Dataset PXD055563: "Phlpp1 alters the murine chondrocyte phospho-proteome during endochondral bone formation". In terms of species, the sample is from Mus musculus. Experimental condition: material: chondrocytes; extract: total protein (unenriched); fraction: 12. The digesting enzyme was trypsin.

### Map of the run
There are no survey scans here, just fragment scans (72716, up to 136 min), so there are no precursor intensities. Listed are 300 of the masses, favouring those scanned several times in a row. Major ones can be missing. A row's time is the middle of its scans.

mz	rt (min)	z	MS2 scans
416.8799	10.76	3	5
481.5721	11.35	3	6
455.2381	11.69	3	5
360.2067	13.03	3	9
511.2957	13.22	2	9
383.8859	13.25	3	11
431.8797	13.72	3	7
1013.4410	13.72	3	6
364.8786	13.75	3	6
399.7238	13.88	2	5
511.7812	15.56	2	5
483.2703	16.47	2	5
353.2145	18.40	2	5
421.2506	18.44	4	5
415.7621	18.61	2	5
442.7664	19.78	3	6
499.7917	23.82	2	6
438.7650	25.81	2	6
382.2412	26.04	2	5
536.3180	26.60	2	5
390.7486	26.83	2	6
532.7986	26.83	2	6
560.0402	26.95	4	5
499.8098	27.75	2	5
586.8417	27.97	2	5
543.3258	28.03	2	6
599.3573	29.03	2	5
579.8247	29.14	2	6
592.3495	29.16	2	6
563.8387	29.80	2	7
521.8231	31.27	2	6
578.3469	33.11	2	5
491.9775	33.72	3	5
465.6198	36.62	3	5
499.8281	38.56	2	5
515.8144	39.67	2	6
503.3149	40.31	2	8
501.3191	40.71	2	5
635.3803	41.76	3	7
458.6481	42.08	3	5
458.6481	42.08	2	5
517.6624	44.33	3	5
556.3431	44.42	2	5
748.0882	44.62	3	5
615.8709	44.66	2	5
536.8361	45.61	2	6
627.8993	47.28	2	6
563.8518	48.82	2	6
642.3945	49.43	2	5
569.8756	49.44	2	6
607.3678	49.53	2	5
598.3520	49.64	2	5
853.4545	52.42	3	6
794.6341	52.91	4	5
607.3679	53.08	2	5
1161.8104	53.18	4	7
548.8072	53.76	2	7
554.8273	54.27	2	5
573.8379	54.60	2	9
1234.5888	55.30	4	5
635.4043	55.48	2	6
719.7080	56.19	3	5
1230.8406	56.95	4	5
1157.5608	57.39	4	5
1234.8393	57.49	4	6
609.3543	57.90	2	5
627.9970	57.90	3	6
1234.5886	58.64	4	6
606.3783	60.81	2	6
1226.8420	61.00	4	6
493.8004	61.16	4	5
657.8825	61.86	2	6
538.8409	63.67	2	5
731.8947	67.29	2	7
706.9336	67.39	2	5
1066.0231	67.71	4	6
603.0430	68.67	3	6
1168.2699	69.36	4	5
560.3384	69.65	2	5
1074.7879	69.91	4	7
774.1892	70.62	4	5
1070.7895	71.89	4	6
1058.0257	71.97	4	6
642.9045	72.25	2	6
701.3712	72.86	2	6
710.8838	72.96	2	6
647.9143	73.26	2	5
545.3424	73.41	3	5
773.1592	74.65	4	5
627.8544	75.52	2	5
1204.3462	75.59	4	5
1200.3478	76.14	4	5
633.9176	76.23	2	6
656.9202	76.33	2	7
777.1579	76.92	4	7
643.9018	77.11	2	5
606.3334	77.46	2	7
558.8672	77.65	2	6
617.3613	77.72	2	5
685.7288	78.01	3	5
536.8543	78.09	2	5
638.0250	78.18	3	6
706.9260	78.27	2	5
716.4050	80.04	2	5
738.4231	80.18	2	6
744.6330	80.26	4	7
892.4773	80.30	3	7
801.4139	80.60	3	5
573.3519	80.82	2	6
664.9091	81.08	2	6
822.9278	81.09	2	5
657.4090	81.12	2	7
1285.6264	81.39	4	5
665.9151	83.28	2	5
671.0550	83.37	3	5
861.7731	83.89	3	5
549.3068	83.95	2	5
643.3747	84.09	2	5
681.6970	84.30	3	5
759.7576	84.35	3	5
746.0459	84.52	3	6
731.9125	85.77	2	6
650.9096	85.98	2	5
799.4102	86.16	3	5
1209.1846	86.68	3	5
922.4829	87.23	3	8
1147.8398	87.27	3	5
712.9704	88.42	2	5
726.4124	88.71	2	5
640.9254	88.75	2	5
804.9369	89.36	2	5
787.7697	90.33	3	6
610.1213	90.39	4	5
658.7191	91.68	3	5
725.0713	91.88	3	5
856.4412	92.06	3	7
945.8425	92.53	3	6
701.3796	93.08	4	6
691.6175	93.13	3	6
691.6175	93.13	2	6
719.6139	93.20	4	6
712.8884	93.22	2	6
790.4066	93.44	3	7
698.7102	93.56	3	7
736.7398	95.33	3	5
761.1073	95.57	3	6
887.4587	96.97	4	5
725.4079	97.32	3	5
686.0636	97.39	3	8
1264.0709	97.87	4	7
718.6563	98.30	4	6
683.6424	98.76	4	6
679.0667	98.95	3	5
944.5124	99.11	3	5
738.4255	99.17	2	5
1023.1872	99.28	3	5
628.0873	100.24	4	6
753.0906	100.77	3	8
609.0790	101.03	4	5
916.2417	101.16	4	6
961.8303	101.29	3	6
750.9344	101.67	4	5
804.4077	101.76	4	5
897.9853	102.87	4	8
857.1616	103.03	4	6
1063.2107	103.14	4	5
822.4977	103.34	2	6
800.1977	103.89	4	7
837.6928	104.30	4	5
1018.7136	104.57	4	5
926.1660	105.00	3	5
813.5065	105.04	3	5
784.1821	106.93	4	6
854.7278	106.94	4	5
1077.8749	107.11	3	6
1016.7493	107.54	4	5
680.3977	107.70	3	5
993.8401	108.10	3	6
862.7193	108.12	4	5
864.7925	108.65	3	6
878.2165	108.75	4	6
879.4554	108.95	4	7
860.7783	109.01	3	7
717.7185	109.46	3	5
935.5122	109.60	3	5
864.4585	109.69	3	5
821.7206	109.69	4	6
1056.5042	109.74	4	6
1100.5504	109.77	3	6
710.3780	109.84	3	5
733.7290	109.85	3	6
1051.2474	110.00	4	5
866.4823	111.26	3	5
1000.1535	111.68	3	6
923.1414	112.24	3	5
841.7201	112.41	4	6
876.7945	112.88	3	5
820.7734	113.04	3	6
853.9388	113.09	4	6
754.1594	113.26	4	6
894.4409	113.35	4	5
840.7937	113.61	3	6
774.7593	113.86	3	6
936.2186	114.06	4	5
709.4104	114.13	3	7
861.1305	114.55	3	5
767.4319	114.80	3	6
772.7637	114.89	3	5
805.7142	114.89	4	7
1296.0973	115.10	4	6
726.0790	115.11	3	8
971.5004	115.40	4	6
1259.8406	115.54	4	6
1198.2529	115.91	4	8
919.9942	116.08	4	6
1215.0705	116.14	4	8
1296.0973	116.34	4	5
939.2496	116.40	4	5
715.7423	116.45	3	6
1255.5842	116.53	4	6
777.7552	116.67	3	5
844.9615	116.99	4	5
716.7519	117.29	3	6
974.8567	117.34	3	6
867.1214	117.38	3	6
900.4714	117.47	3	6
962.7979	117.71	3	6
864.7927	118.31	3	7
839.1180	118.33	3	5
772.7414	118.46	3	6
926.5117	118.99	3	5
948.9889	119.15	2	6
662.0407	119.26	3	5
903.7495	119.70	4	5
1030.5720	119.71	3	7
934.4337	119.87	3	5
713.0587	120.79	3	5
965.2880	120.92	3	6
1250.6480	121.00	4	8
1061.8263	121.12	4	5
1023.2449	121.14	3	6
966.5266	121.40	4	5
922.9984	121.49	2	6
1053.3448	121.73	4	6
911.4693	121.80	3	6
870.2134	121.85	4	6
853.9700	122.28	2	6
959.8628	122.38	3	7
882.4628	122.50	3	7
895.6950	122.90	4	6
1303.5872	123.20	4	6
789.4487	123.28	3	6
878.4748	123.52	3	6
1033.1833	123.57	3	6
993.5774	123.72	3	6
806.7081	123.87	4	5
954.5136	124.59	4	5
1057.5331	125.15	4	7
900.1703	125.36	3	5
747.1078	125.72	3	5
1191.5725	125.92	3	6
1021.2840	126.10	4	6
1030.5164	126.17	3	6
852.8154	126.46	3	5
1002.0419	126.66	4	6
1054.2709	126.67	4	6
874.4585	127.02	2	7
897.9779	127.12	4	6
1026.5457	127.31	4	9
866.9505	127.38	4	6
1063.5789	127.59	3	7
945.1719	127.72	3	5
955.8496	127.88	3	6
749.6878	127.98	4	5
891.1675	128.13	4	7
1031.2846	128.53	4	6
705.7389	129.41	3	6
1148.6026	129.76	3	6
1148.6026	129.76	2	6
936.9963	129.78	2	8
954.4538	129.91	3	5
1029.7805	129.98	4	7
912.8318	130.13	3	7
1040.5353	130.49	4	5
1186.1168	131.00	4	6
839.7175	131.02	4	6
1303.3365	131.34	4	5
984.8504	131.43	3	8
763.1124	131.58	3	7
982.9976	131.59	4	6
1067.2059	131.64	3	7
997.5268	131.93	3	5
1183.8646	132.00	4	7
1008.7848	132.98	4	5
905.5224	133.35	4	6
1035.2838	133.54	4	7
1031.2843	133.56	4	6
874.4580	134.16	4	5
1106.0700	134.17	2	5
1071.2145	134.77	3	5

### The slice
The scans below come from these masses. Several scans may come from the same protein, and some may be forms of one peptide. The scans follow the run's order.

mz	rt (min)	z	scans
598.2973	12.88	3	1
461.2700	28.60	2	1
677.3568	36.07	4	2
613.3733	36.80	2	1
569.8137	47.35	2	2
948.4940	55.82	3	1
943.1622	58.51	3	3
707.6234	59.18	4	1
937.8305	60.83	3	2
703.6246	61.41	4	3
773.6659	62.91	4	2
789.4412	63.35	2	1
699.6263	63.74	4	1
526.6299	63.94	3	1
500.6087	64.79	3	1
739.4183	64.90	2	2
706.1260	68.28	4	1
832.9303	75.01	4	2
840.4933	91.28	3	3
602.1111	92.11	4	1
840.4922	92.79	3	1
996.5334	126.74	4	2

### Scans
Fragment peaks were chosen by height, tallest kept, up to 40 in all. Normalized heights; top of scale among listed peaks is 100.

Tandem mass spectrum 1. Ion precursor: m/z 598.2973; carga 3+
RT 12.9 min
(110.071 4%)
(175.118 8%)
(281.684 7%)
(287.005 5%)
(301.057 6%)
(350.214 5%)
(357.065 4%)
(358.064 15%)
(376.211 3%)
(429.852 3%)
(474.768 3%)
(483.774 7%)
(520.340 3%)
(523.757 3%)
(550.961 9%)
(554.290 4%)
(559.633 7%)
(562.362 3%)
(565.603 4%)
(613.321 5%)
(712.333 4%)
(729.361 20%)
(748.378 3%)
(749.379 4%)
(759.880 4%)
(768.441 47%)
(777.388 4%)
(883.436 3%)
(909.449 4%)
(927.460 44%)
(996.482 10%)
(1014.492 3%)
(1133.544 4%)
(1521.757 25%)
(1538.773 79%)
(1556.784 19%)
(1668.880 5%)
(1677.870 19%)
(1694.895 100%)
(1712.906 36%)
Fragment assignments: no assignments
Interpretation: unassigned

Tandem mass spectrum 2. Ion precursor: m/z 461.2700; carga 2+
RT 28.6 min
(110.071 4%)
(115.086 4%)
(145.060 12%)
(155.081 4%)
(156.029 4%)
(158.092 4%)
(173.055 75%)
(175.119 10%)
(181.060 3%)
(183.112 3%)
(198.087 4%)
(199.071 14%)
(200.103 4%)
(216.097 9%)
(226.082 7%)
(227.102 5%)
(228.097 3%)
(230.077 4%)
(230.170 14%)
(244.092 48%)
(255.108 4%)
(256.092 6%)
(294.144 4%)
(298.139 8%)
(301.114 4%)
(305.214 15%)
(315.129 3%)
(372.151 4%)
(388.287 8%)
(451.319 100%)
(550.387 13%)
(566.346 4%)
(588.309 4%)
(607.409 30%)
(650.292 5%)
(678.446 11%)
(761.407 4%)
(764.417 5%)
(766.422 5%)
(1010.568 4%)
Fragment assignments: {"y(1)+": 451.319, "y(2)+": 550.387, "y(3)+": 607.409, "y(4)+": 678.446, "b(2)+": 173.055, "b(3)+": 244.092, "b(4)+": 315.129, "b(5)+": 372.151, "b(3)-H2O+": 226.082, "a(2)+": 145.060, "a(3)+": 216.097, "int. GAA": 200.103, "intact tag": 305.214}
Interpretation: DGAAGVK[TMTpro] (0.95)
Source protein: Collagen alpha-1(II) chain (Col2a1, P28481)

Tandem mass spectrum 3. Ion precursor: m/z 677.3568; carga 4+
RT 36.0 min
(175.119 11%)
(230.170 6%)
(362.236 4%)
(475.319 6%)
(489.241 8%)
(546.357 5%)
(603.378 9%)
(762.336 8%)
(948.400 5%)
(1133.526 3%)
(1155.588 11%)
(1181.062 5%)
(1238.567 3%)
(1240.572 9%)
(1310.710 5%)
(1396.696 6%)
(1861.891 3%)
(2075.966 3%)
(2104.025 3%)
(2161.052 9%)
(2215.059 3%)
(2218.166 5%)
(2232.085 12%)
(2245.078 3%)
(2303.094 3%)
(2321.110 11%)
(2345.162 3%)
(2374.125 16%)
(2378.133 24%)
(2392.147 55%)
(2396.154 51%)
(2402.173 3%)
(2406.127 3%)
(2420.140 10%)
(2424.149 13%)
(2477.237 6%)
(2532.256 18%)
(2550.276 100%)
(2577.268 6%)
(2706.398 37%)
Fragment assignments: {"y(1)+": 175.119, "y(4)+": 489.241, "y(7)+": 762.336, "y(9)+": 948.400, "y(17)+": 2104.025, "y(18)+": 2161.052, "y(19)+": 2232.085, "y(20)+": 2345.162, "b(1)+": 362.236, "b(2)+": 475.319, "b(3)+": 546.357, "b(4)+": 603.378, "b(17)+": 2218.166, "y(15)-NH3+": 1861.891, "y(19)-NH3+": 2215.059, "precursor+": 2706.398}
Interpretation: [TMTpro]-GIAGPQGP[Oxidation]RGDK[TMTpro]GESGEQGER (0.30)
Source protein: Collagen alpha-1(II) chain (Col2a1, P28481), if the peptide is right

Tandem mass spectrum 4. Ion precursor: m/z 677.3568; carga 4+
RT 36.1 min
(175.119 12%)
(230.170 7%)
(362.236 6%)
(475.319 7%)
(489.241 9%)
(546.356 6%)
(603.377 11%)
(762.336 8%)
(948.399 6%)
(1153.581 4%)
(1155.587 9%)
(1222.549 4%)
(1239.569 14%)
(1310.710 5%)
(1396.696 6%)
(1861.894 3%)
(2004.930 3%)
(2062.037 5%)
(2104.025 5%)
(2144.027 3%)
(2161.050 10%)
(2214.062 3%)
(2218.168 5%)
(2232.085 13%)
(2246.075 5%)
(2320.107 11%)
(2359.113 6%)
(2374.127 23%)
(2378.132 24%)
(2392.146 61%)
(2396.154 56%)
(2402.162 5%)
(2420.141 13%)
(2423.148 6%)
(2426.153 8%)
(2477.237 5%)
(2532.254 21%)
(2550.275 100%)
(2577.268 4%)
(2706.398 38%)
Fragment assignments: {"y(1)+": 175.119, "y(4)+": 489.241, "y(7)+": 762.336, "y(9)+": 948.399, "y(17)+": 2104.025, "y(18)+": 2161.050, "y(19)+": 2232.085, "b(1)+": 362.236, "b(2)+": 475.319, "b(3)+": 546.356, "b(4)+": 603.377, "b(17)+": 2218.168, "y(15)-NH3+": 1861.894, "y(18)-NH3+": 2144.027, "y(19)-H2O+": 2214.062, "precursor+": 2706.398}
Interpretation: [TMTpro]-GIAGPQGP[Oxidation]RGDK[TMTpro]GESGEQGER (0.30); alternatively [TMTpro]-GIAGP[Oxidation]QGPRGDK[TMTpro]GESGEQGER (0.05)
Localization is not certain.
Source protein: Collagen alpha-1(II) chain (Col2a1, P28481), if the peptide is right

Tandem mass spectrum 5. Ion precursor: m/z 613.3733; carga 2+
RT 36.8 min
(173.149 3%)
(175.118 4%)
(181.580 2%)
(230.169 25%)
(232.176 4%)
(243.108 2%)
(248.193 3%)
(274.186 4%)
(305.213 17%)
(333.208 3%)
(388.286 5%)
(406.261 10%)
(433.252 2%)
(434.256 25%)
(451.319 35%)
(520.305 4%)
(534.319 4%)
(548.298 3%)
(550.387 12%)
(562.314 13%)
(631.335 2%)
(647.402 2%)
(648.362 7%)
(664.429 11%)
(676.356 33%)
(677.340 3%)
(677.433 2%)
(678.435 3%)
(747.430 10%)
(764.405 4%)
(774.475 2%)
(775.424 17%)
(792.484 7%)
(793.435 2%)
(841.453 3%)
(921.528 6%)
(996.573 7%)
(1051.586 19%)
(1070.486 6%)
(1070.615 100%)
Compared with scan 2, this peptide measures about 304.21 Da heavier. Shared peaks include scan 2's y(1)+ and y(2)+. Shifted by that mass: that scan's b(3)+ to 548.298, b(5)+ to 676.356.
Fragment assignments: {"y(1)+": 451.319, "y(2)+": 550.387, "b(3)+": 548.298, "b(5)+": 676.356, "b(6)+": 775.424, "a(3)+": 520.305, "a(5)+": 648.362, "a(6)+": 747.430, "intact tag": 305.213}
Interpretation: [TMTpro]-DGAAGVK[TMTpro] (0.75)
Source protein: Collagen alpha-1(II) chain (Col2a1, P28481), if the peptide is right

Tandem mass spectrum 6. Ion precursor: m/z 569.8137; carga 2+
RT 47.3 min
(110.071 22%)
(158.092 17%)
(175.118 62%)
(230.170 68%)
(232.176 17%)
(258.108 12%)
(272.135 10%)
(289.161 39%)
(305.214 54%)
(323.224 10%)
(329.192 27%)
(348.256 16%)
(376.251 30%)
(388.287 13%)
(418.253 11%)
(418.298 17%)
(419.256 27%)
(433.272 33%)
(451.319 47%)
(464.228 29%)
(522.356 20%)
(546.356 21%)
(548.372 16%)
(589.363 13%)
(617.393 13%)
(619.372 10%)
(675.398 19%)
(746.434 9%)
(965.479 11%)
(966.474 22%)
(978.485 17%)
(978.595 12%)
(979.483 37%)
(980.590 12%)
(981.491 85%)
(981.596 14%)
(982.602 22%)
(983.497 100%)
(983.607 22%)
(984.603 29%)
Fragment assignments: {"y(1)+": 175.118, "y(4)+": 464.228, "b(1)+": 418.298, "b(2)+": 546.356, "b(3)+": 675.398, "b(4)+": 746.434, "y(1)-NH3+": 158.092, "intact tag": 305.214}
Interpretation: [TMTpro]-LQEASMR (0.90)
Source protein: Isoform 3 of Rab GTPase-activating protein 1-like (Rabgap1l, A6H6A9-3) (or a close relative)

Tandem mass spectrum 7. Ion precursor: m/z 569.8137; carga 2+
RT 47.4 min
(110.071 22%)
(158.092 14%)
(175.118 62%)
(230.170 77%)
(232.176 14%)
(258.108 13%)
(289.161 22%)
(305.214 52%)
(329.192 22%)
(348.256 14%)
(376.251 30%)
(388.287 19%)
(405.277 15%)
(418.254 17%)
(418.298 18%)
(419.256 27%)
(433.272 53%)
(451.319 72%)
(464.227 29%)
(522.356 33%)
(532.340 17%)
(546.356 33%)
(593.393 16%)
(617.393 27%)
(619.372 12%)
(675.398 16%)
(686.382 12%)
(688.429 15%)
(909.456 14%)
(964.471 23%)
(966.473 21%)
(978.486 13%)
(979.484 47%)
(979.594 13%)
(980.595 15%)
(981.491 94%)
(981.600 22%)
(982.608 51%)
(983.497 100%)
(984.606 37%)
The same precursor as scan 6 and at about the same time. Shared peaks include that scan's b(1)+, b(2)+, b(3)+, y(1)+ and y(4)+.
Fragment assignments: {"y(1)+": 175.118, "y(4)+": 464.227, "b(1)+": 418.298, "b(2)+": 546.356, "b(3)+": 675.398, "y(1)-NH3+": 158.092, "intact tag": 305.214}
Interpretation: [TMTpro]-LQEASMR (0.65); alternatively [TMTpro]-QLESAMR (0.15)
More than one sequence is compatible with the scan.
Source protein: Isoform 3 of Rab GTPase-activating protein 1-like (Rabgap1l, A6H6A9-3) (or a close relative), if the peptide is right

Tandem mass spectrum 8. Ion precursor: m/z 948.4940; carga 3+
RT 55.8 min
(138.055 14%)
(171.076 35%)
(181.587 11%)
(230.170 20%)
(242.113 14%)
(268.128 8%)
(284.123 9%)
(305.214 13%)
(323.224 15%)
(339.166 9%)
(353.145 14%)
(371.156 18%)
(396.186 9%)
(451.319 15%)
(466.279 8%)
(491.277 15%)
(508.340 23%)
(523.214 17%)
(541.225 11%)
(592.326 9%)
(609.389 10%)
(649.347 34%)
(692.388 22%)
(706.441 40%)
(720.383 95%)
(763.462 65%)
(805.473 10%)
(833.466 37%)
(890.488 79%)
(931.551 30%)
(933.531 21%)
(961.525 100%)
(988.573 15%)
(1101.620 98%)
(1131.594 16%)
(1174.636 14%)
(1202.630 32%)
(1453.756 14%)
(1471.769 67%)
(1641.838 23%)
Fragment assignments: {"y(1)+": 451.319, "y(2)+": 508.340, "y(3)+": 609.389, "y(4)+": 706.441, "y(5)+": 763.462, "y(7)+": 931.551, "y(7)++": 466.279, "y(8)+": 988.573, "y(9)+": 1101.620, "y(13)+": 1471.769, "y(15)+": 1641.838, "b(2)+": 491.277, "b(3)+": 592.326, "b(4)+": 649.347, "b(5)+": 720.383, "b(6)+": 833.466, "b(7)+": 890.488, "b(8)+": 961.525, "b(10)+": 1131.594, "b(11)+": 1202.630, "y(13)-H2O+": 1453.756, "a(5)+": 692.388, "a(6)+": 805.473, "a(8)+": 933.531, "a(11)+": 1174.636, "int. P[Oxidation]G": 171.076, "int. GAP[Oxidation]": 242.113, "int. P[Oxidation]GP": 268.128, "int. P[Oxidation]GP[Oxidation]": 284.123, "int. P[Oxidation]GPA": 339.166, "int. P[Oxidation]P[Oxidation]GS": 371.156, "int. P[Oxidation]GPAG": 396.186, "int. P[Oxidation]GP[Oxidation]P[Oxidation]GS": 541.225, "intact tag": 305.214}
Interpretation: [TMTpro]-GETGALGAP[Oxidation]GAP[Oxidation]GP[Oxidation]P[Oxidation]GSP[Oxidation]GPAGPTGK[TMTpro] (0.75)
Source protein: Collagen alpha-1(II) chain (Col2a1, P28481), if the peptide is right

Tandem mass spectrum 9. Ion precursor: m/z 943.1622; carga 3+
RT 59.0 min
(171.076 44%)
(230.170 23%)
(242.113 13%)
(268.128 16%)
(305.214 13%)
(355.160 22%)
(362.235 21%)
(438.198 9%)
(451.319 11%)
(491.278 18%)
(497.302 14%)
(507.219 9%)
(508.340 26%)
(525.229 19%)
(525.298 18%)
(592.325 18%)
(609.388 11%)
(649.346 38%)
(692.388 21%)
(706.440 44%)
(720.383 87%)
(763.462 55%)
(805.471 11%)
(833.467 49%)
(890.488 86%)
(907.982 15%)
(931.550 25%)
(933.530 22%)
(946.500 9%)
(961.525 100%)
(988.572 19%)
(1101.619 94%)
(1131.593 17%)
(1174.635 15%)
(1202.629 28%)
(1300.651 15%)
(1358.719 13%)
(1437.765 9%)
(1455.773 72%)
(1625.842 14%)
Fragment assignments: {"y(1)+": 451.319, "y(2)+": 508.340, "y(3)+": 609.388, "y(4)+": 706.440, "y(5)+": 763.462, "y(7)+": 931.550, "y(8)+": 988.572, "y(9)+": 1101.619, "y(12)+": 1358.719, "y(13)+": 1455.773, "y(15)+": 1625.842, "b(1)+": 362.235, "b(2)+": 491.278, "b(3)+": 592.325, "b(4)+": 649.346, "b(5)+": 720.383, "b(6)+": 833.467, "b(7)+": 890.488, "b(8)+": 961.525, "b(10)+": 1131.593, "b(11)+": 1202.629, "y(13)-H2O+": 1437.765, "a(5)+": 692.388, "a(6)+": 805.471, "a(8)+": 933.530, "a(11)+": 1174.635, "int. P[Oxidation]G": 171.076, "int. GAP[Oxidation]": 242.113, "int. P[Oxidation]GP": 268.128, "int. P[Oxidation]GAP[Oxidation]": 355.160, "int. P[Oxidation]GPP[Oxidation]G": 438.198, "int. P[Oxidation]GPP[Oxidation]GS": 525.229, "intact tag": 305.214}
Interpretation: [TMTpro]-GETGALGAP[Oxidation]GAP[Oxidation]GPP[Oxidation]GSP[Oxidation]GPAGPTGK[TMTpro] (0.70)
Source protein: Collagen alpha-1(II) chain (Col2a1, P28481), if the peptide is right

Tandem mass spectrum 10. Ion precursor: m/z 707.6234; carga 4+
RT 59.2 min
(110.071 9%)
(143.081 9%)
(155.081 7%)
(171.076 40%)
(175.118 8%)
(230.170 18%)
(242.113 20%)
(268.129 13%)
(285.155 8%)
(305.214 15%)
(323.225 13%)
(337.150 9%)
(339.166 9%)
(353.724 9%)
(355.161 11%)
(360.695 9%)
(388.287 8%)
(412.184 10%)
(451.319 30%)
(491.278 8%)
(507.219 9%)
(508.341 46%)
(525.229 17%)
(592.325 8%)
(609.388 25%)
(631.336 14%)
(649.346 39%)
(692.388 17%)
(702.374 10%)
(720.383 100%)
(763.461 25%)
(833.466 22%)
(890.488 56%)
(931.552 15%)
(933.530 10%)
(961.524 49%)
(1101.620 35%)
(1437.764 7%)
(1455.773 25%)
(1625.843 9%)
Fragment assignments: {"y(1)+": 451.319, "y(2)+": 508.341, "y(3)+": 609.388, "y(4)++": 353.724, "y(5)+": 763.461, "y(7)+": 931.552, "y(9)+": 1101.620, "y(13)+": 1455.773, "y(15)+": 1625.843, "b(2)+": 491.278, "b(3)+": 592.325, "b(4)+": 649.346, "b(5)+": 720.383, "b(6)+": 833.466, "b(7)+": 890.488, "b(8)+": 961.524, "y(13)-H2O+": 1437.764, "b(4)-H2O+": 631.336, "b(5)-H2O+": 702.374, "a(5)+": 692.388, "a(8)+": 933.530, "int. P[Oxidation]G-CO": 143.081, "int. GP": 155.081, "int. P[Oxidation]G": 171.076, "int. GAP[Oxidation]": 242.113, "int. P[Oxidation]GP": 268.129, "int. AP[Oxidation]GP": 339.166, "int. P[Oxidation]GAP[Oxidation]": 355.161, "int. P[Oxidation]GAP[Oxidation]G": 412.184, "int. P[Oxidation]GPP[Oxidation]GS": 525.229, "intact tag": 305.214}
Interpretation: [TMTpro]-GETGALGAP[Oxidation]GAP[Oxidation]GPP[Oxidation]GSP[Oxidation]GPAGPTGK[TMTpro] (0.65)
Source protein: Collagen alpha-1(II) chain (Col2a1, P28481), if the peptide is right

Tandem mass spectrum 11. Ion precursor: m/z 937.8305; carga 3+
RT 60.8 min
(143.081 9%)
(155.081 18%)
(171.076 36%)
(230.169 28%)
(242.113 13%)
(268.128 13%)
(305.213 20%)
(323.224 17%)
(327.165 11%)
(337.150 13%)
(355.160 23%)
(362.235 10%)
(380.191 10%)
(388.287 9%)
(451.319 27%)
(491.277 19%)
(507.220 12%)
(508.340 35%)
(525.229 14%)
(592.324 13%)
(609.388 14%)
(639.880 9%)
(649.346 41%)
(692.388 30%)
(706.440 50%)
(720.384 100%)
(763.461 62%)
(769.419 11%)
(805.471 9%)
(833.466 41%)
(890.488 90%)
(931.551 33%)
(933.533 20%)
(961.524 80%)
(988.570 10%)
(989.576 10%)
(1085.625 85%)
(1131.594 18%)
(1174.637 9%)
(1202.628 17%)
Fragment assignments: {"y(1)+": 451.319, "y(2)+": 508.340, "y(3)+": 609.388, "y(4)+": 706.440, "y(5)+": 763.461, "y(7)+": 931.551, "y(8)+": 988.570, "y(9)+": 1085.625, "b(1)+": 362.235, "b(2)+": 491.277, "b(3)+": 592.324, "b(4)+": 649.346, "b(5)+": 720.384, "b(6)+": 833.466, "b(7)+": 890.488, "b(8)+": 961.524, "b(10)+": 1131.594, "b(11)+": 1202.628, "a(5)+": 692.388, "a(6)+": 805.471, "a(8)+": 933.533, "a(11)+": 1174.637, "int. P[Oxidation]G-CO": 143.081, "int. GP": 155.081, "int. P[Oxidation]G": 171.076, "int. GAP[Oxidation]": 242.113, "int. P[Oxidation]GP": 268.128, "int. AGPT": 327.165, "int. P[Oxidation]GAP[Oxidation]": 355.160, "int. PGPAG": 380.191, "int. P[Oxidation]GPP[Oxidation]GS": 525.229, "intact tag": 305.213, "y(8)+ 13C": 989.576}
Interpretation: [TMTpro]-GETGALGAP[Oxidation]GAP[Oxidation]GPP[Oxidation]GSPGPAGPTGK[TMTpro] (0.60)
Source protein: Collagen alpha-1(II) chain (Col2a1, P28481), if the peptide is right

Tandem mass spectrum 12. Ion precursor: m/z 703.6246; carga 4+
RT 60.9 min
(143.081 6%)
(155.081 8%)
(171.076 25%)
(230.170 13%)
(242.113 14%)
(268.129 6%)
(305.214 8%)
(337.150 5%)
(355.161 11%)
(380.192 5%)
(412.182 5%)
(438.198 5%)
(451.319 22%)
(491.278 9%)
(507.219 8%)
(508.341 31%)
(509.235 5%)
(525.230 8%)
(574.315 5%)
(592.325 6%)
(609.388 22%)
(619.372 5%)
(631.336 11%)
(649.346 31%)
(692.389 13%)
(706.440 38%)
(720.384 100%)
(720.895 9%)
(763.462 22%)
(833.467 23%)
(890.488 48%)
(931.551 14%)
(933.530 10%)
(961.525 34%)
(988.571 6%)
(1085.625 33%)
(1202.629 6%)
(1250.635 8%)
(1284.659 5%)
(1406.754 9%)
Fragment assignments: {"y(1)+": 451.319, "y(2)+": 508.341, "y(3)+": 609.388, "y(4)+": 706.440, "y(5)+": 763.462, "y(7)+": 931.551, "y(8)+": 988.571, "y(9)+": 1085.625, "b(2)+": 491.278, "b(3)+": 592.325, "b(4)+": 649.346, "b(5)+": 720.384, "b(6)+": 833.467, "b(7)+": 890.488, "b(8)+": 961.525, "b(11)+": 1202.629, "b(3)-H2O+": 574.315, "b(4)-H2O+": 631.336, "a(5)+": 692.389, "a(8)+": 933.530, "int. P[Oxidation]G-CO": 143.081, "int. GP": 155.081, "int. P[Oxidation]G": 171.076, "int. GAP[Oxidation]": 242.113, "int. P[Oxidation]GP": 268.129, "int. P[Oxidation]GAP[Oxidation]": 355.161, "int. PGPAG": 380.192, "int. P[Oxidation]GAP[Oxidation]G": 412.182, "int. P[Oxidation]GPP[Oxidation]G": 438.198, "int. P[Oxidation]GAP[Oxidation]GP": 509.235, "int. P[Oxidation]GPP[Oxidation]GS": 525.230, "intact tag": 305.214}
Interpretation: [TMTpro]-GETGALGAP[Oxidation]GAP[Oxidation]GPP[Oxidation]GSPGPAGPTGK[TMTpro] (0.55)
Source protein: Collagen alpha-1(II) chain (Col2a1, P28481), if the peptide is right

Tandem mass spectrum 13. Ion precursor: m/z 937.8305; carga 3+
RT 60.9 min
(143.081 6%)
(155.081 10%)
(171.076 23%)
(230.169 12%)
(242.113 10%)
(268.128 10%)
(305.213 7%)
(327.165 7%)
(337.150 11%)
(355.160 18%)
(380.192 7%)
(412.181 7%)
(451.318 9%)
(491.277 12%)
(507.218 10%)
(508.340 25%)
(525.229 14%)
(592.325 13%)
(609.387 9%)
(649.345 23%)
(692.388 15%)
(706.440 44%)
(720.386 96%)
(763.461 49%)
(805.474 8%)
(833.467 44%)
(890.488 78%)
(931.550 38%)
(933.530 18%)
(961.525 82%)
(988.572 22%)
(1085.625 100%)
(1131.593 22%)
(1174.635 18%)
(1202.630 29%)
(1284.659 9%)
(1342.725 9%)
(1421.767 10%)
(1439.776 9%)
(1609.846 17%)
Fragment assignments: {"y(1)+": 451.318, "y(2)+": 508.340, "y(3)+": 609.387, "y(4)+": 706.440, "y(5)+": 763.461, "y(7)+": 931.550, "y(8)+": 988.572, "y(9)+": 1085.625, "y(12)+": 1342.725, "y(13)+": 1439.776, "y(15)+": 1609.846, "b(2)+": 491.277, "b(3)+": 592.325, "b(4)+": 649.345, "b(5)+": 720.386, "b(6)+": 833.467, "b(7)+": 890.488, "b(8)+": 961.525, "b(10)+": 1131.593, "b(11)+": 1202.630, "y(13)-H2O+": 1421.767, "a(5)+": 692.388, "a(6)+": 805.474, "a(8)+": 933.530, "a(11)+": 1174.635, "int. P[Oxidation]G-CO": 143.081, "int. GP": 155.081, "int. P[Oxidation]G": 171.076, "int. GAP[Oxidation]": 242.113, "int. P[Oxidation]GP": 268.128, "int. AGPT": 327.165, "int. P[Oxidation]GAP[Oxidation]": 355.160, "int. PGPAG": 380.192, "int. P[Oxidation]GAP[Oxidation]G": 412.181, "int. P[Oxidation]GPP[Oxidation]GS": 525.229, "intact tag": 305.213}
Interpretation: [TMTpro]-GETGALGAP[Oxidation]GAP[Oxidation]GPP[Oxidation]GSPGPAGPTGK[TMTpro] (0.70)
Source protein: Collagen alpha-1(II) chain (Col2a1, P28481), if the peptide is right

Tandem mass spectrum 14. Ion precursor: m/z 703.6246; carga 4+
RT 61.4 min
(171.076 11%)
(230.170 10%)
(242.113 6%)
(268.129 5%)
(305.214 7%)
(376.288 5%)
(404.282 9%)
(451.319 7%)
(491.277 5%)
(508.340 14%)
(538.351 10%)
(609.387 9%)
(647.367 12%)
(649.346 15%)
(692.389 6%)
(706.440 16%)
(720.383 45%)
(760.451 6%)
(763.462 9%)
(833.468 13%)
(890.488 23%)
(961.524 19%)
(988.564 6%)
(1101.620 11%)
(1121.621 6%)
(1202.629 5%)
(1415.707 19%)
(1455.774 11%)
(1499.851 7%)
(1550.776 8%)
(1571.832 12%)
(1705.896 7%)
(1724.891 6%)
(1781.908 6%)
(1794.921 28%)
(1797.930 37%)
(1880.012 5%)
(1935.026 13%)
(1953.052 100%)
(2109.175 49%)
Fragment assignments: {"y(1)+": 451.319, "y(2)+": 508.340, "y(3)+": 609.387, "y(4)+": 706.440, "y(5)+": 763.462, "y(8)+": 988.564, "y(9)+": 1101.620, "y(13)+": 1455.774, "b(2)+": 491.277, "b(4)+": 649.346, "b(5)+": 720.383, "b(6)+": 833.468, "b(7)+": 890.488, "b(8)+": 961.524, "b(11)+": 1202.629, "a(5)+": 692.389, "int. GAP[Oxidation]": 242.113, "int. GPP[Oxidation]": 268.129, "intact tag": 305.214}
Interpretation: [TMTpro]-GETGALGAP[Oxidation]GAPGPP[Oxidation]GSP[Oxidation]GPAGPTGK[TMTpro] (0.45); alternatively [TMTpro]-GETGALGAP[Oxidation]GAP[Oxidation]GPPGSP[Oxidation]GPAGPTGK[TMTpro] (0.15)
Localization is not certain.
Source protein: Collagen alpha-1(II) chain (Col2a1, P28481), if the peptide is right

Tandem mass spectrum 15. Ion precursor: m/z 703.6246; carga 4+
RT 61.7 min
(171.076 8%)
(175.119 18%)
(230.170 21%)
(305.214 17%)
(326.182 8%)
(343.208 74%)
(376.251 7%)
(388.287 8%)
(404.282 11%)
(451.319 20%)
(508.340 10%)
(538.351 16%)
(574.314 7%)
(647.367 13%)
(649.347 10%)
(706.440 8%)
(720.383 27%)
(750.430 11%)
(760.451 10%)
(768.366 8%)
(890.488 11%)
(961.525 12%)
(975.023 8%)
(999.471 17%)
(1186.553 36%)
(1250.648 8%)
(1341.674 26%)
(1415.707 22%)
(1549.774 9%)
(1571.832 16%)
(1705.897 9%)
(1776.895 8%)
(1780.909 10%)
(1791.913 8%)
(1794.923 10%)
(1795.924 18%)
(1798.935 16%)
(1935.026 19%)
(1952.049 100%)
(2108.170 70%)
Fragment assignments: {"y(1)+": 451.319, "y(2)+": 508.340, "y(4)+": 706.440, "b(4)+": 649.347, "b(5)+": 720.383, "b(7)+": 890.488, "b(8)+": 961.525, "b(3)-H2O+": 574.314, "intact tag": 305.214}
Interpretation: [TMTpro]-GETGALGAP[Oxidation]GAPGPP[Oxidation]GSP[Oxidation]GPAGPTGK[TMTpro] (0.10); alternatively [TMTpro]-GETGALGAP[Oxidation]GAP[Oxidation]GPPGSP[Oxidation]GPAGPTGK[TMTpro] (0.10); alternatively [TMTpro]-GETGALGAP[Oxidation]GAP[Oxidation]GPP[Oxidation]GSPGPAGPTGK[TMTpro] (0.10); alternatively [TMTpro]-GETGALGAPGAP[Oxidation]GPP[Oxidation]GSP[Oxidation]GPAGPTGK[TMTpro] (0.05)
Localization is not certain.
Source protein: Collagen alpha-1(II) chain (Col2a1, P28481), if the peptide is right

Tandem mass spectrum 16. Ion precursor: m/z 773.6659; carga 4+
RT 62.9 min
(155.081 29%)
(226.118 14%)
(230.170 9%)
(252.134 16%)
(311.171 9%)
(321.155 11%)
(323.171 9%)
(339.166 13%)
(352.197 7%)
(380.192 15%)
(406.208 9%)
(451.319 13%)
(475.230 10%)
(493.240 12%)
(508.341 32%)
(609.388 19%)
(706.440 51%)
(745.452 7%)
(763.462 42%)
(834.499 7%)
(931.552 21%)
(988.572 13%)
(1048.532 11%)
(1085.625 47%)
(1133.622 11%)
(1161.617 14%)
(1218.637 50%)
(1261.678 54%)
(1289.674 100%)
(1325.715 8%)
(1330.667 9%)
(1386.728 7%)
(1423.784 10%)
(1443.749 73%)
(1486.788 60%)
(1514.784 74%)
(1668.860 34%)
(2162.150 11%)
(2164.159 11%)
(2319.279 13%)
Fragment assignments: {"y(1)+": 451.319, "y(2)+": 508.341, "y(3)+": 609.388, "y(4)+": 706.440, "y(5)+": 763.462, "y(6)+": 834.499, "y(7)+": 931.552, "y(8)+": 988.572, "y(9)+": 1085.625, "y(13)+": 1423.784, "b(8)+": 1048.532, "b(9)+": 1161.617, "b(10)+": 1218.637, "b(11)+": 1289.674, "b(12)+": 1386.728, "b(13)+": 1443.749, "b(14)+": 1514.784, "b(16)+": 1668.860, "y(5)-H2O+": 745.452, "a(9)+": 1133.622, "a(11)+": 1261.678, "a(14)+": 1486.788, "int. PG": 155.081, "int. GAP": 226.118, "int. PGP": 252.134, "int. PGAP": 323.171, "int. PPGS": 339.166, "int. PGAPG": 380.192, "int. PGPPG": 406.208, "int. PGPPGS": 493.240}
Interpretation: [TMTpro]-GDRGETGALGAPGAPGPPGSPGPAGPTGK[TMTpro] (0.99)
Source protein: Collagen alpha-1(II) chain (Col2a1, P28481)

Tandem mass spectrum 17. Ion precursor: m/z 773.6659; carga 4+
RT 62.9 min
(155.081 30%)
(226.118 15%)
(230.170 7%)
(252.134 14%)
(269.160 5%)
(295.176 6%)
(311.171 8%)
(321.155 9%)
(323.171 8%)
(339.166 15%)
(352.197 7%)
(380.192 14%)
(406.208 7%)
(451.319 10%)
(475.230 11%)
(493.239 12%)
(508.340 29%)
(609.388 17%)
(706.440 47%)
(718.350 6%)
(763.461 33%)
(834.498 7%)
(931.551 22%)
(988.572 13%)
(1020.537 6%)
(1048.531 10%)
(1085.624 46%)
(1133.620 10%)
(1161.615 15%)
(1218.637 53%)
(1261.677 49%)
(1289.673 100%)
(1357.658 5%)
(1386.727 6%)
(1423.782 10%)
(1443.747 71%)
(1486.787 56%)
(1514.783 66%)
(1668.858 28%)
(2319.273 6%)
Same precursor as scan 16 and at about the same time. Recurring here: scan 16's y(3)+, y(4)+, y(5)+, y(6)+, y(7)+, y(8)+, y(9)+ and y(13)+.
Fragment assignments: {"y(1)+": 451.319, "y(2)+": 508.340, "y(3)+": 609.388, "y(4)+": 706.440, "y(5)+": 763.461, "y(6)+": 834.498, "y(7)+": 931.551, "y(8)+": 988.572, "y(9)+": 1085.624, "y(13)+": 1423.782, "b(8)+": 1048.531, "b(9)+": 1161.615, "b(10)+": 1218.637, "b(11)+": 1289.673, "b(12)+": 1386.727, "b(13)+": 1443.747, "b(14)+": 1514.783, "b(16)+": 1668.858, "a(8)+": 1020.537, "a(9)+": 1133.620, "a(11)+": 1261.677, "a(14)+": 1486.787, "int. PG": 155.081, "int. GAP": 226.118, "int. PGP": 252.134, "int. PGAP": 323.171, "int. PPGS": 339.166, "int. PGAPG": 380.192, "int. PGPPG": 406.208, "int. PGPPGS": 493.239}
Interpretation: [TMTpro]-GDRGETGALGAPGAPGPPGSPGPAGPTGK[TMTpro] (0.99)
Source protein: Collagen alpha-1(II) chain (Col2a1, P28481)

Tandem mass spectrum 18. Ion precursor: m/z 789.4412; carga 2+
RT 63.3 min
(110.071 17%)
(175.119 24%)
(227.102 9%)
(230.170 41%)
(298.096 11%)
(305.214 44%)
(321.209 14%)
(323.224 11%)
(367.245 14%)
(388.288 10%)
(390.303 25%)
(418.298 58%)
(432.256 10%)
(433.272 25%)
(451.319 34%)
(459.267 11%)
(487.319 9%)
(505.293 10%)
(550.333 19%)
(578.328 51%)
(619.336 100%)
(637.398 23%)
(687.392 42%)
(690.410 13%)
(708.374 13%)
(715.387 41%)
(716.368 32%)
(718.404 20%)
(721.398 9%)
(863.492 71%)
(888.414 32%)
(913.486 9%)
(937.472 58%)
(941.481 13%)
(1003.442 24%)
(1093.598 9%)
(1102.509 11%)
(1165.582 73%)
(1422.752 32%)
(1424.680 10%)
Fragment assignments: {"y(1)+": 451.319, "y(2)+": 637.398, "y(4)+": 863.492, "b(1)+": 418.298, "b(2)+": 578.328, "b(3)+": 715.387, "b(5)+": 941.481, "a(1)+": 390.303, "a(2)+": 550.333, "a(3)+": 687.392, "a(5)+": 913.486, "H immonium": 110.071, "intact tag": 305.214}
Interpretation: [TMTpro]-LC[Carbamidomethyl]HPEWK[TMTpro] (0.99)
Source protein: Collagen alpha-1(II) chain (Col2a1, P28481)

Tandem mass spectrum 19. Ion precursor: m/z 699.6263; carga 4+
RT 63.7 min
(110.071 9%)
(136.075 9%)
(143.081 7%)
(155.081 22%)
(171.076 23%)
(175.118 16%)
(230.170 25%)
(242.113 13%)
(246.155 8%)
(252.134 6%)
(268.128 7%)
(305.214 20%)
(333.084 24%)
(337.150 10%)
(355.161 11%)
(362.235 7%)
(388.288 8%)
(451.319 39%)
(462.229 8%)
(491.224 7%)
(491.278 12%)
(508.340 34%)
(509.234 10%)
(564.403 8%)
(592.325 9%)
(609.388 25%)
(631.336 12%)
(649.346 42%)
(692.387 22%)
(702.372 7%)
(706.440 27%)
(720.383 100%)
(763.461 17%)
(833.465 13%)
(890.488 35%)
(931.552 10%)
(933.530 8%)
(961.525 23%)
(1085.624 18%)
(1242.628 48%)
Fragment assignments: {"y(1)+": 451.319, "y(2)+": 508.340, "y(3)+": 609.388, "y(4)+": 706.440, "y(5)+": 763.461, "y(7)+": 931.552, "y(9)+": 1085.624, "b(1)+": 362.235, "b(2)+": 491.278, "b(3)+": 592.325, "b(4)+": 649.346, "b(5)+": 720.383, "b(6)+": 833.465, "b(7)+": 890.488, "b(8)+": 961.525, "b(4)-H2O+": 631.336, "b(5)-H2O+": 702.372, "a(5)+": 692.387, "a(8)+": 933.530, "int. P[Oxidation]G-CO": 143.081, "int. GP": 155.081, "int. P[Oxidation]G": 171.076, "int. GAP[Oxidation]": 242.113, "int. GPP": 252.134, "int. P[Oxidation]GP": 268.128, "int. P[Oxidation]GAP[Oxidation]": 355.161, "int. P[Oxidation]GAP[Oxidation]GP": 509.234, "intact tag": 305.214}
Interpretation: [TMTpro]-GETGALGAP[Oxidation]GAP[Oxidation]GPPGSPGPAGPTGK[TMTpro] (0.25); alternatively [TMTpro]-GETGALGAP[Oxidation]GAPGPP[Oxidation]GSPGPAGPTGK[TMTpro] (0.25); alternatively [TMTpro]-GETGALGAPGAP[Oxidation]GPP[Oxidation]GSPGPAGPTGK[TMTpro] (0.20)
Localization is not certain.
Source protein: Collagen alpha-1(II) chain (Col2a1, P28481), if the peptide is right

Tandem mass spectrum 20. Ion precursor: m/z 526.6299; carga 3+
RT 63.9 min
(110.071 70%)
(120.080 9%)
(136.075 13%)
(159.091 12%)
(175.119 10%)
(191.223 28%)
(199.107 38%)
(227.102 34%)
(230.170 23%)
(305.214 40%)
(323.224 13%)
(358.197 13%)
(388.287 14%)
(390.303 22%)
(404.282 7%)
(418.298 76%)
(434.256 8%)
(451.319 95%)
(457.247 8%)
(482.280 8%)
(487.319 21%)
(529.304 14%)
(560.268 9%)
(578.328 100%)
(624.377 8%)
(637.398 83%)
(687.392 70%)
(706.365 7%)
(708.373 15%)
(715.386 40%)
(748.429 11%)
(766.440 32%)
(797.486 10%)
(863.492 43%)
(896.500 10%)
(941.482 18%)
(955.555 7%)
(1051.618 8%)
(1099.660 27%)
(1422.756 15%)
Same neutral mass as scan 18, in a different charge state. Recurring here: that scan's b(1)+, b(2)+, b(3)+, b(5)+, y(1)+, y(2)+ and y(4)+.
Fragment assignments: {"y(1)+": 451.319, "y(2)+": 637.398, "y(3)+": 766.440, "y(4)+": 863.492, "b(1)+": 418.298, "b(2)+": 578.328, "b(3)+": 715.386, "b(3)++": 358.197, "b(5)+": 941.482, "y(3)-H2O+": 748.429, "a(1)+": 390.303, "a(3)+": 687.392, "int. PE-CO": 199.107, "int. PE": 227.102, "H immonium": 110.071, "W immonium": 159.091, "intact tag": 305.214}
Interpretation: [TMTpro]-LC[Carbamidomethyl]HPEWK[TMTpro] (0.99)
Source protein: Collagen alpha-1(II) chain (Col2a1, P28481)

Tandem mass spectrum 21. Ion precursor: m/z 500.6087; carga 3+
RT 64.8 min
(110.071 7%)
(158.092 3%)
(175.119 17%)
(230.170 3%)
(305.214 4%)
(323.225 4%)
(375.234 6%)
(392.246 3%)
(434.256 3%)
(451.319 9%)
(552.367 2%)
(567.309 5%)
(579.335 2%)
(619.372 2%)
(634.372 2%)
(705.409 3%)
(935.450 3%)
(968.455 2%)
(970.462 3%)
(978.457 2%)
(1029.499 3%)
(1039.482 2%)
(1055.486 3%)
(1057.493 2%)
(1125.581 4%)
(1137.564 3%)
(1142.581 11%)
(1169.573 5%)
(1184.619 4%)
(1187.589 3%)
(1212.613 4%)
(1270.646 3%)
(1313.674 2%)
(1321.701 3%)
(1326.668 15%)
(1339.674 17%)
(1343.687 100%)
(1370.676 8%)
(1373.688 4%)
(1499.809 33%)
Fragment assignments: {"y(1)+": 175.119, "y(3)+": 375.234, "b(1)+": 392.246, "b(3)+": 619.372, "b(7)+": 1125.581, "b(8)+": 1212.613, "y(1)-NH3+": 158.092, "y(8)-NH3+": 978.457, "a(8)+": 1184.619, "precursor+": 1499.809, "intact tag": 305.214}
Interpretation: [TMTpro]-SLNNQIESIR and a sodium ion in place of a proton (+21.982 Da), position not fixed by the fragments (0.40)
Source protein: Collagen alpha-1(II) chain (Col2a1, P28481), if the peptide is right

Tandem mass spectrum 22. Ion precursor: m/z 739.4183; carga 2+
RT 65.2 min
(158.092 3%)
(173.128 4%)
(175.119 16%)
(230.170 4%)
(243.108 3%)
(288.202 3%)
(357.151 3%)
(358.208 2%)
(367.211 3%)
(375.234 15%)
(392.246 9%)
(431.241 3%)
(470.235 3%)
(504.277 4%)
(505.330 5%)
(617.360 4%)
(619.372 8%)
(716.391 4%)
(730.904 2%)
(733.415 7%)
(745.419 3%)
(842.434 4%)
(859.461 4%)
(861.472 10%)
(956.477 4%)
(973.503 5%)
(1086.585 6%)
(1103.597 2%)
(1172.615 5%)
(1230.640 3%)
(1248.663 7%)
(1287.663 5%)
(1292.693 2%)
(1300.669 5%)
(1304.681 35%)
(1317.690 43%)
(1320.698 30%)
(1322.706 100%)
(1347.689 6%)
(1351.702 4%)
Fragment assignments: {"y(1)+": 175.119, "y(2)+": 288.202, "y(3)+": 375.234, "y(4)+": 504.277, "y(5)+": 617.360, "y(6)+": 745.419, "y(7)+": 859.461, "y(8)+": 973.503, "y(9)+": 1086.585, "b(1)+": 392.246, "b(2)+": 505.330, "b(3)+": 619.372, "b(4)+": 733.415, "b(5)+": 861.472, "b(7)+": 1103.597, "y(1)-NH3+": 158.092, "y(3)-NH3+": 358.208, "y(7)-NH3+": 842.434, "y(8)-NH3+": 956.477, "b(4)-NH3+": 716.391, "b(8)-H2O+": 1172.615, "precursor-NH3++": 730.904, "int. NNQ": 357.151, "int. LNNQ": 470.235}
Interpretation: [TMTpro]-SLNNQIESIR (0.99)
Source protein: Collagen alpha-1(II) chain (Col2a1, P28481)

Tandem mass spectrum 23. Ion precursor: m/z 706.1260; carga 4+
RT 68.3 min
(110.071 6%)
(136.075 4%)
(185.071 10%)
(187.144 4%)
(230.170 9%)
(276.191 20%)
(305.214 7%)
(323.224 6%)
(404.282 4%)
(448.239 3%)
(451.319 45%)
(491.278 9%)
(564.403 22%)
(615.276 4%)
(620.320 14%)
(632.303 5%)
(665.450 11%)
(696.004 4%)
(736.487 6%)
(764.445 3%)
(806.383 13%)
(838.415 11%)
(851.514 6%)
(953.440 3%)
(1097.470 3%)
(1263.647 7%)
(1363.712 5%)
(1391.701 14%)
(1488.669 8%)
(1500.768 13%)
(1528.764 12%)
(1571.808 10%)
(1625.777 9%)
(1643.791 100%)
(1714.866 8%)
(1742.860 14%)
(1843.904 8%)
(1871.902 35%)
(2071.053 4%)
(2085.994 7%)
Fragment assignments: {"y(1)+": 451.319, "y(2)+": 564.403, "y(3)+": 665.450, "y(4)+": 736.487, "y(5)+": 851.514, "b(2)+": 491.278, "b(3)+": 620.320, "b(5)+": 806.383, "b(9)+": 1263.647, "b(10)+": 1391.701, "b(11)+": 1528.764, "b(12)+": 1643.791, "b(13)+": 1742.860, "b(14)+": 1871.902, "b(16)+": 2085.994, "b(16)+++": 696.004, "b(12)-H2O+": 1625.777, "a(10)+": 1363.712, "a(11)+": 1500.768, "a(13)+": 1714.866, "a(14)+": 1843.904, "H immonium": 110.071, "intact tag": 305.214}
Interpretation: [TMTpro]-ADEADSTLRQHDVEVDATLK[TMTpro] (0.99)
Source protein: Collagen alpha-1(II) chain (Col2a1, P28481)

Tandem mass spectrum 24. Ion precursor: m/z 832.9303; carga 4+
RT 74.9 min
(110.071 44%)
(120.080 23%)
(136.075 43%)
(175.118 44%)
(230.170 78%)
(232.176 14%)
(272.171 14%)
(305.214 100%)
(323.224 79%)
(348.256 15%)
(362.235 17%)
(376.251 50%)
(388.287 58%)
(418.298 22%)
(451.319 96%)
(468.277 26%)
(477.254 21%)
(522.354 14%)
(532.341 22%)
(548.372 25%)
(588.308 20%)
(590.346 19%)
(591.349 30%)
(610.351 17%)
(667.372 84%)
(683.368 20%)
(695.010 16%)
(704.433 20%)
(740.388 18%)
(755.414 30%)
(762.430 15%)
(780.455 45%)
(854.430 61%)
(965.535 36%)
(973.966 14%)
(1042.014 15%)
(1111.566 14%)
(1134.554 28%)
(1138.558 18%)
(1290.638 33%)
Fragment assignments: {"y(1)+": 175.118, "y(2)+": 272.171, "y(13)+": 1138.558, "b(1)+": 362.235, "H immonium": 110.071, "F immonium": 120.080, "intact tag": 305.214}
Interpretation: [TMTpro]-GHRGFTGLQGLPGPPGPSGDQGASGPAGPSGPR at M+1 (0.60)
Source protein: Collagen alpha-1(II) chain (Col2a1, P28481), if the peptide is right

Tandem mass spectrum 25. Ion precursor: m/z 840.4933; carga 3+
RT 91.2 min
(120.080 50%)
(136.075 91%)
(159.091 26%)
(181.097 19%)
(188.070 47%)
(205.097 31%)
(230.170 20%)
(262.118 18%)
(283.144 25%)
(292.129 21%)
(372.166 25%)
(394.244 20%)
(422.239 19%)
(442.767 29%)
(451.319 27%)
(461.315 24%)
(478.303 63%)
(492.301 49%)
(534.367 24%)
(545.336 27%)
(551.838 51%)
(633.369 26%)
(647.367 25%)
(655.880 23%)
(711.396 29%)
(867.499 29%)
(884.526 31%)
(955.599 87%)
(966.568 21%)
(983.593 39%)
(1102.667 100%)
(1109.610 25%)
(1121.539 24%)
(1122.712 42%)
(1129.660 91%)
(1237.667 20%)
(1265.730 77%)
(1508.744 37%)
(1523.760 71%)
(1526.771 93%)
Fragment assignments: {"y(1)+": 451.319, "b(5)+": 1122.712, "Y immonium": 136.075}
Interpretation: [TMTpro]-K[TMTpro]NSIAYLDEAAGNLK[TMTpro] (0.45)
Source protein: Collagen alpha-1(II) chain (Col2a1, P28481), if the peptide is right

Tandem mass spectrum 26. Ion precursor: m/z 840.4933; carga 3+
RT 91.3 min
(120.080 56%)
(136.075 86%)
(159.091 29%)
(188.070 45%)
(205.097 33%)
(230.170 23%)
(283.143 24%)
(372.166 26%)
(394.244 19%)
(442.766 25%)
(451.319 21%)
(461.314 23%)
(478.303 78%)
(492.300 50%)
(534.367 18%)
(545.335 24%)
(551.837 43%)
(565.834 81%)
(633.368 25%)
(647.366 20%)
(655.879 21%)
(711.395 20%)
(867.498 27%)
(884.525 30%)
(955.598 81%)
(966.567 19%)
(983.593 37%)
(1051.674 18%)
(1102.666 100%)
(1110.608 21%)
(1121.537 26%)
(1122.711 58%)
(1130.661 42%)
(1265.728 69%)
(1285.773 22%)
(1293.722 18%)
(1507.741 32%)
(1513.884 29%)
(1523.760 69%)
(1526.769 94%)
Fragment assignments: {"y(1)+": 451.319, "b(4)+": 1051.674, "b(5)+": 1122.711, "b(6)+": 1285.773, "b(8)+": 1513.884, "Y immonium": 136.075}
Interpretation: [TMTpro]-K[TMTpro]NSIAYLDEAAGNLK[TMTpro] (0.55)
Source protein: Collagen alpha-1(II) chain (Col2a1, P28481), if the peptide is right

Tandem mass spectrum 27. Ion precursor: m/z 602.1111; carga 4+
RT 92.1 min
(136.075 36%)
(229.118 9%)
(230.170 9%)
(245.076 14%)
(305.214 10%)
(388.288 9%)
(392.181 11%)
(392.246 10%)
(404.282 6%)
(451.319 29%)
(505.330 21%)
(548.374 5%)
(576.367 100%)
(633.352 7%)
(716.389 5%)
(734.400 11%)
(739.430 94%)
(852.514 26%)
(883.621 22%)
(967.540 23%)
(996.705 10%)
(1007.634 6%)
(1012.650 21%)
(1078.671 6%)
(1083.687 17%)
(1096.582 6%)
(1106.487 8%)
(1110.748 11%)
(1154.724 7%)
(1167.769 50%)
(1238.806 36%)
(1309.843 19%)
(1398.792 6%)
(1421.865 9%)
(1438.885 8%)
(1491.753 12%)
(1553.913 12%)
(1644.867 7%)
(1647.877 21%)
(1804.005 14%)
Fragment assignments: {"y(1)+": 451.319, "y(2)+": 883.621, "y(3)+": 996.705, "y(4)+": 1110.748, "y(5)+": 1167.769, "y(6)+": 1238.806, "y(7)+": 1309.843, "y(8)+": 1438.885, "y(9)+": 1553.913, "b(1)+": 392.246, "b(2)+": 505.330, "b(3)+": 576.367, "b(4)+": 739.430, "b(5)+": 852.514, "b(6)+": 967.540, "b(7)+": 1096.582, "y(8)-NH3+": 1421.865, "a(3)+": 548.374, "int. LD": 229.118, "int. DE": 245.076, "int. YLD": 392.181, "Y immonium": 136.075, "intact tag": 305.214}
Interpretation: [TMTpro]-SIAYLDEAAGNLK[TMTpro]K[TMTpro] (0.99)
Source protein: Collagen alpha-1(II) chain (Col2a1, P28481)

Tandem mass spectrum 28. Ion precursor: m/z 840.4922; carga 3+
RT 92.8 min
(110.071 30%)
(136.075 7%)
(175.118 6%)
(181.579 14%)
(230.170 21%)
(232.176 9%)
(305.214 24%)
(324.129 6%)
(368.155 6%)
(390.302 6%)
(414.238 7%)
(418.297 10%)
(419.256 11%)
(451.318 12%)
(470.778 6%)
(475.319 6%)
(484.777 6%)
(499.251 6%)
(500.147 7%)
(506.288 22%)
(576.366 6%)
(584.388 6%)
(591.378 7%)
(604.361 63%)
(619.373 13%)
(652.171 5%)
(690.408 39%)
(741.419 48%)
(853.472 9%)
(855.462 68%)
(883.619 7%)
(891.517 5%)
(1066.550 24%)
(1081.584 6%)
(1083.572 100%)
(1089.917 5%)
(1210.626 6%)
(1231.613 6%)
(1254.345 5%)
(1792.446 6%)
Against scan 27, this peptide measures about 114.04 Da heavier. Recurring here: scan 27's y(1)+ and y(2)+. Moved by the same mass: scan 27's b(1)+ to 506.288 (b(2)+ here), b(2)+ to 619.373 (b(3)+ here), b(3)+ to 690.408 (b(4)+ here), b(4)+ to 853.472 (b(5)+ here), b(6)+ to 1081.584 (b(7)+ here).
Fragment assignments: {"y(1)+": 451.318, "y(2)+": 883.619, "y(5)++": 584.388, "b(1)+": 419.256, "b(2)+": 506.288, "b(3)+": 619.373, "b(4)+": 690.408, "b(5)+": 853.472, "b(7)+": 1081.584, "b(8)+": 1210.626, "a(3)+": 591.378, "Y immonium": 136.075, "intact tag": 305.214}
Interpretation: [TMTpro]-NSIAYLDEAAGNLK[TMTpro]K[TMTpro] (0.99)
Source protein: Collagen alpha-1(II) chain (Col2a1, P28481)

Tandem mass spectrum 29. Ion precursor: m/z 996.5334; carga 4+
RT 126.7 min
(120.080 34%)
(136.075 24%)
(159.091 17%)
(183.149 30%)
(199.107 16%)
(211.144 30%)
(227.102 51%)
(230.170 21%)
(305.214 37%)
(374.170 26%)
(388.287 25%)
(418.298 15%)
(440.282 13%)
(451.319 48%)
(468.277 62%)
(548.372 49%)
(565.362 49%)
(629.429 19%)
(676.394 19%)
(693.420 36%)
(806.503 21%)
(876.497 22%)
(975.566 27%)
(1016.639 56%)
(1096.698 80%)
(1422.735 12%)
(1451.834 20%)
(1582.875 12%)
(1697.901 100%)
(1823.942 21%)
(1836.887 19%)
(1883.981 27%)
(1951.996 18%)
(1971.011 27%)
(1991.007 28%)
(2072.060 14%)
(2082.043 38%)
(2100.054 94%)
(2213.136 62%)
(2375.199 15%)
Fragment assignments: {"y(1)+": 451.319, "y(2)+": 565.362, "y(3)+": 693.420, "y(4)+": 806.503, "y(6)+": 1016.639, "b(1)+": 468.277, "b(4)+": 1096.698, "b(7)+": 1451.834, "b(8)+": 1582.875, "b(9)+": 1697.901, "b(10)+": 1883.981, "b(11)+": 1971.011, "b(12)+": 2100.054, "b(13)+": 2213.136, "y(3)-NH3+": 676.394, "b(12)-H2O+": 2082.043, "a(1)+": 440.282, "a(12)+": 2072.060, "int. PL-CO": 183.149, "int. PE-CO": 199.107, "int. PL": 211.144, "int. PE": 227.102, "int. PEF": 374.170, "int. PVK[TMTpro]": 629.429, "F immonium": 120.080, "Y immonium": 136.075, "W immonium": 159.091, "intact tag": 305.214}
Interpretation: [TMTpro]-YPVK[TMTpro]PEEMDWSELYPEFFAPLIQNK[TMTpro] (0.99)
Source protein: tRNA (guanine-N(7)-)-methyltransferase (Mettl1, Q9Z120)

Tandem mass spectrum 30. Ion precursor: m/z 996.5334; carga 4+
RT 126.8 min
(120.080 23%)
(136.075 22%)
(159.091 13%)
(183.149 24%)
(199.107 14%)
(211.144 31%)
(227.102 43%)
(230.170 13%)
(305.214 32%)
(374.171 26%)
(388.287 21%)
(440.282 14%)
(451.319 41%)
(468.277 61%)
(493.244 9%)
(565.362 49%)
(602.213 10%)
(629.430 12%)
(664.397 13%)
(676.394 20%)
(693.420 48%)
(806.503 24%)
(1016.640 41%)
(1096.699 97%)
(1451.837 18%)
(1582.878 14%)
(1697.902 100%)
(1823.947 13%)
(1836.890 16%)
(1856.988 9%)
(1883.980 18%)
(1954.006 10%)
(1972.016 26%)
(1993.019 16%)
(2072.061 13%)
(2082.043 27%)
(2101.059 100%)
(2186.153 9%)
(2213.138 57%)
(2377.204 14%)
The same precursor as scan 29 and at about the same time. Shared peaks include scan 29's b(9)+, b(10)+, b(13)+, y(1)+, y(2)+, y(3)+, y(4)+ and y(6)+.
Fragment assignments: {"y(1)+": 451.319, "y(2)+": 565.362, "y(3)+": 693.420, "y(4)+": 806.503, "y(6)+": 1016.640, "b(1)+": 468.277, "b(3)+": 664.397, "b(4)+": 1096.699, "b(7)+": 1451.837, "b(8)+": 1582.878, "b(9)+": 1697.902, "b(10)+": 1883.980, "b(13)+": 2213.138, "y(3)-NH3+": 676.394, "b(12)-H2O+": 2082.043, "a(1)+": 440.282, "int. PL-CO": 183.149, "int. PE-CO": 199.107, "int. PL": 211.144, "int. PE": 227.102, "int. PEF": 374.171, "int. PEEMD": 602.213, "int. PVK[TMTpro]": 629.430, "F immonium": 120.080, "Y immonium": 136.075, "W immonium": 159.091, "intact tag": 305.214}
Interpretation: [TMTpro]-YPVK[TMTpro]PEEMDWSELYPEFFAPLIQNK[TMTpro] (0.99)
Source protein: tRNA (guanine-N(7)-)-methyltransferase (Mettl1, Q9Z120)

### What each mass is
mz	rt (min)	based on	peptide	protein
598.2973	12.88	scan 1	unknown	-
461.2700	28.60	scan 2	DGAAGVK[TMTpro]	Col2a1
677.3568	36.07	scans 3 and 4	[TMTpro]-GIAGPQGP[Oxidation]RGDK[TMTpro]GESGEQGER (only a guess)	Col2a1, if the peptide is right
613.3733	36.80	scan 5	[TMTpro]-DGAAGVK[TMTpro] (uncertain)	Col2a1, if the peptide is right
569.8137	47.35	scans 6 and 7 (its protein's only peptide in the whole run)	[TMTpro]-LQEASMR	Rabgap1l (or a close relative) (rests on one peptide)
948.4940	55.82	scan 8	[TMTpro]-GETGALGAP[Oxidation]GAP[Oxidation]GP[Oxidation]P[Oxidation]GSP[Oxidation]GPAGPTGK[TMTpro] (uncertain)	Col2a1, if the peptide is right
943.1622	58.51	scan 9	[TMTpro]-GETGALGAP[Oxidation]GAP[Oxidation]GPP[Oxidation]GSP[Oxidation]GPAGPTGK[TMTpro] (uncertain)	Col2a1, if the peptide is right
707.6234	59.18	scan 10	[TMTpro]-GETGALGAP[Oxidation]GAP[Oxidation]GPP[Oxidation]GSP[Oxidation]GPAGPTGK[TMTpro] (uncertain)	Col2a1, if the peptide is right
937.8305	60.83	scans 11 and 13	[TMTpro]-GETGALGAP[Oxidation]GAP[Oxidation]GPP[Oxidation]GSPGPAGPTGK[TMTpro] (uncertain)	Col2a1, if the peptide is right
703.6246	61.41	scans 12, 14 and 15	[TMTpro]-GETGALGAP[Oxidation]GAP[Oxidation]GPP[Oxidation]GSPGPAGPTGK[TMTpro] (uncertain)	Col2a1, if the peptide is right
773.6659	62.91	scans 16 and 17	[TMTpro]-GDRGETGALGAPGAPGPPGSPGPAGPTGK[TMTpro]	Col2a1
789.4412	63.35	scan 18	[TMTpro]-LC[Carbamidomethyl]HPEWK[TMTpro]	Col2a1
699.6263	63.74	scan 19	[TMTpro]-GETGALGAP[Oxidation]GAP[Oxidation]GPPGSPGPAGPTGK[TMTpro] (only a guess)	Col2a1, if the peptide is right
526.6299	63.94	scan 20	[TMTpro]-LC[Carbamidomethyl]HPEWK[TMTpro]	Col2a1
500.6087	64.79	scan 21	[TMTpro]-SLNNQIESIR + a sodium ion in place of a proton (+21.982 Da) (site open) (only a guess)	Col2a1, if the peptide is right
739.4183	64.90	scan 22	[TMTpro]-SLNNQIESIR	Col2a1
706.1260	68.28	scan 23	[TMTpro]-ADEADSTLRQHDVEVDATLK[TMTpro]	Col2a1
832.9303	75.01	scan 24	[TMTpro]-GHRGFTGLQGLPGPPGPSGDQGASGPAGPSGPR at M+1 (uncertain)	Col2a1, if the peptide is right
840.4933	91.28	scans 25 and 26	[TMTpro]-K[TMTpro]NSIAYLDEAAGNLK[TMTpro] (uncertain)	Col2a1, if the peptide is right
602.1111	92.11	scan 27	[TMTpro]-SIAYLDEAAGNLK[TMTpro]K[TMTpro]	Col2a1
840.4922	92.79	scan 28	[TMTpro]-NSIAYLDEAAGNLK[TMTpro]K[TMTpro]	Col2a1
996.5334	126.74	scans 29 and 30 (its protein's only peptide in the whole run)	[TMTpro]-YPVK[TMTpro]PEEMDWSELYPEFFAPLIQNK[TMTpro]	Mettl1 (rests on one peptide)

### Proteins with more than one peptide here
- Scans 2, 16, 17, 18, 20, 22, 23, 27 and 28: 7 peptides of Collagen alpha-1(II) chain (Col2a1, P28481). These scans cover residues 1049-1084, 1241-1270, 1288-1294 and 1395-1409 of its 1487 residues. Scans 3, 4, 5, 8, 9, 10, 11, 12, 13, 14, 15, 19, 21, 24, 25 and 26 may belong here too.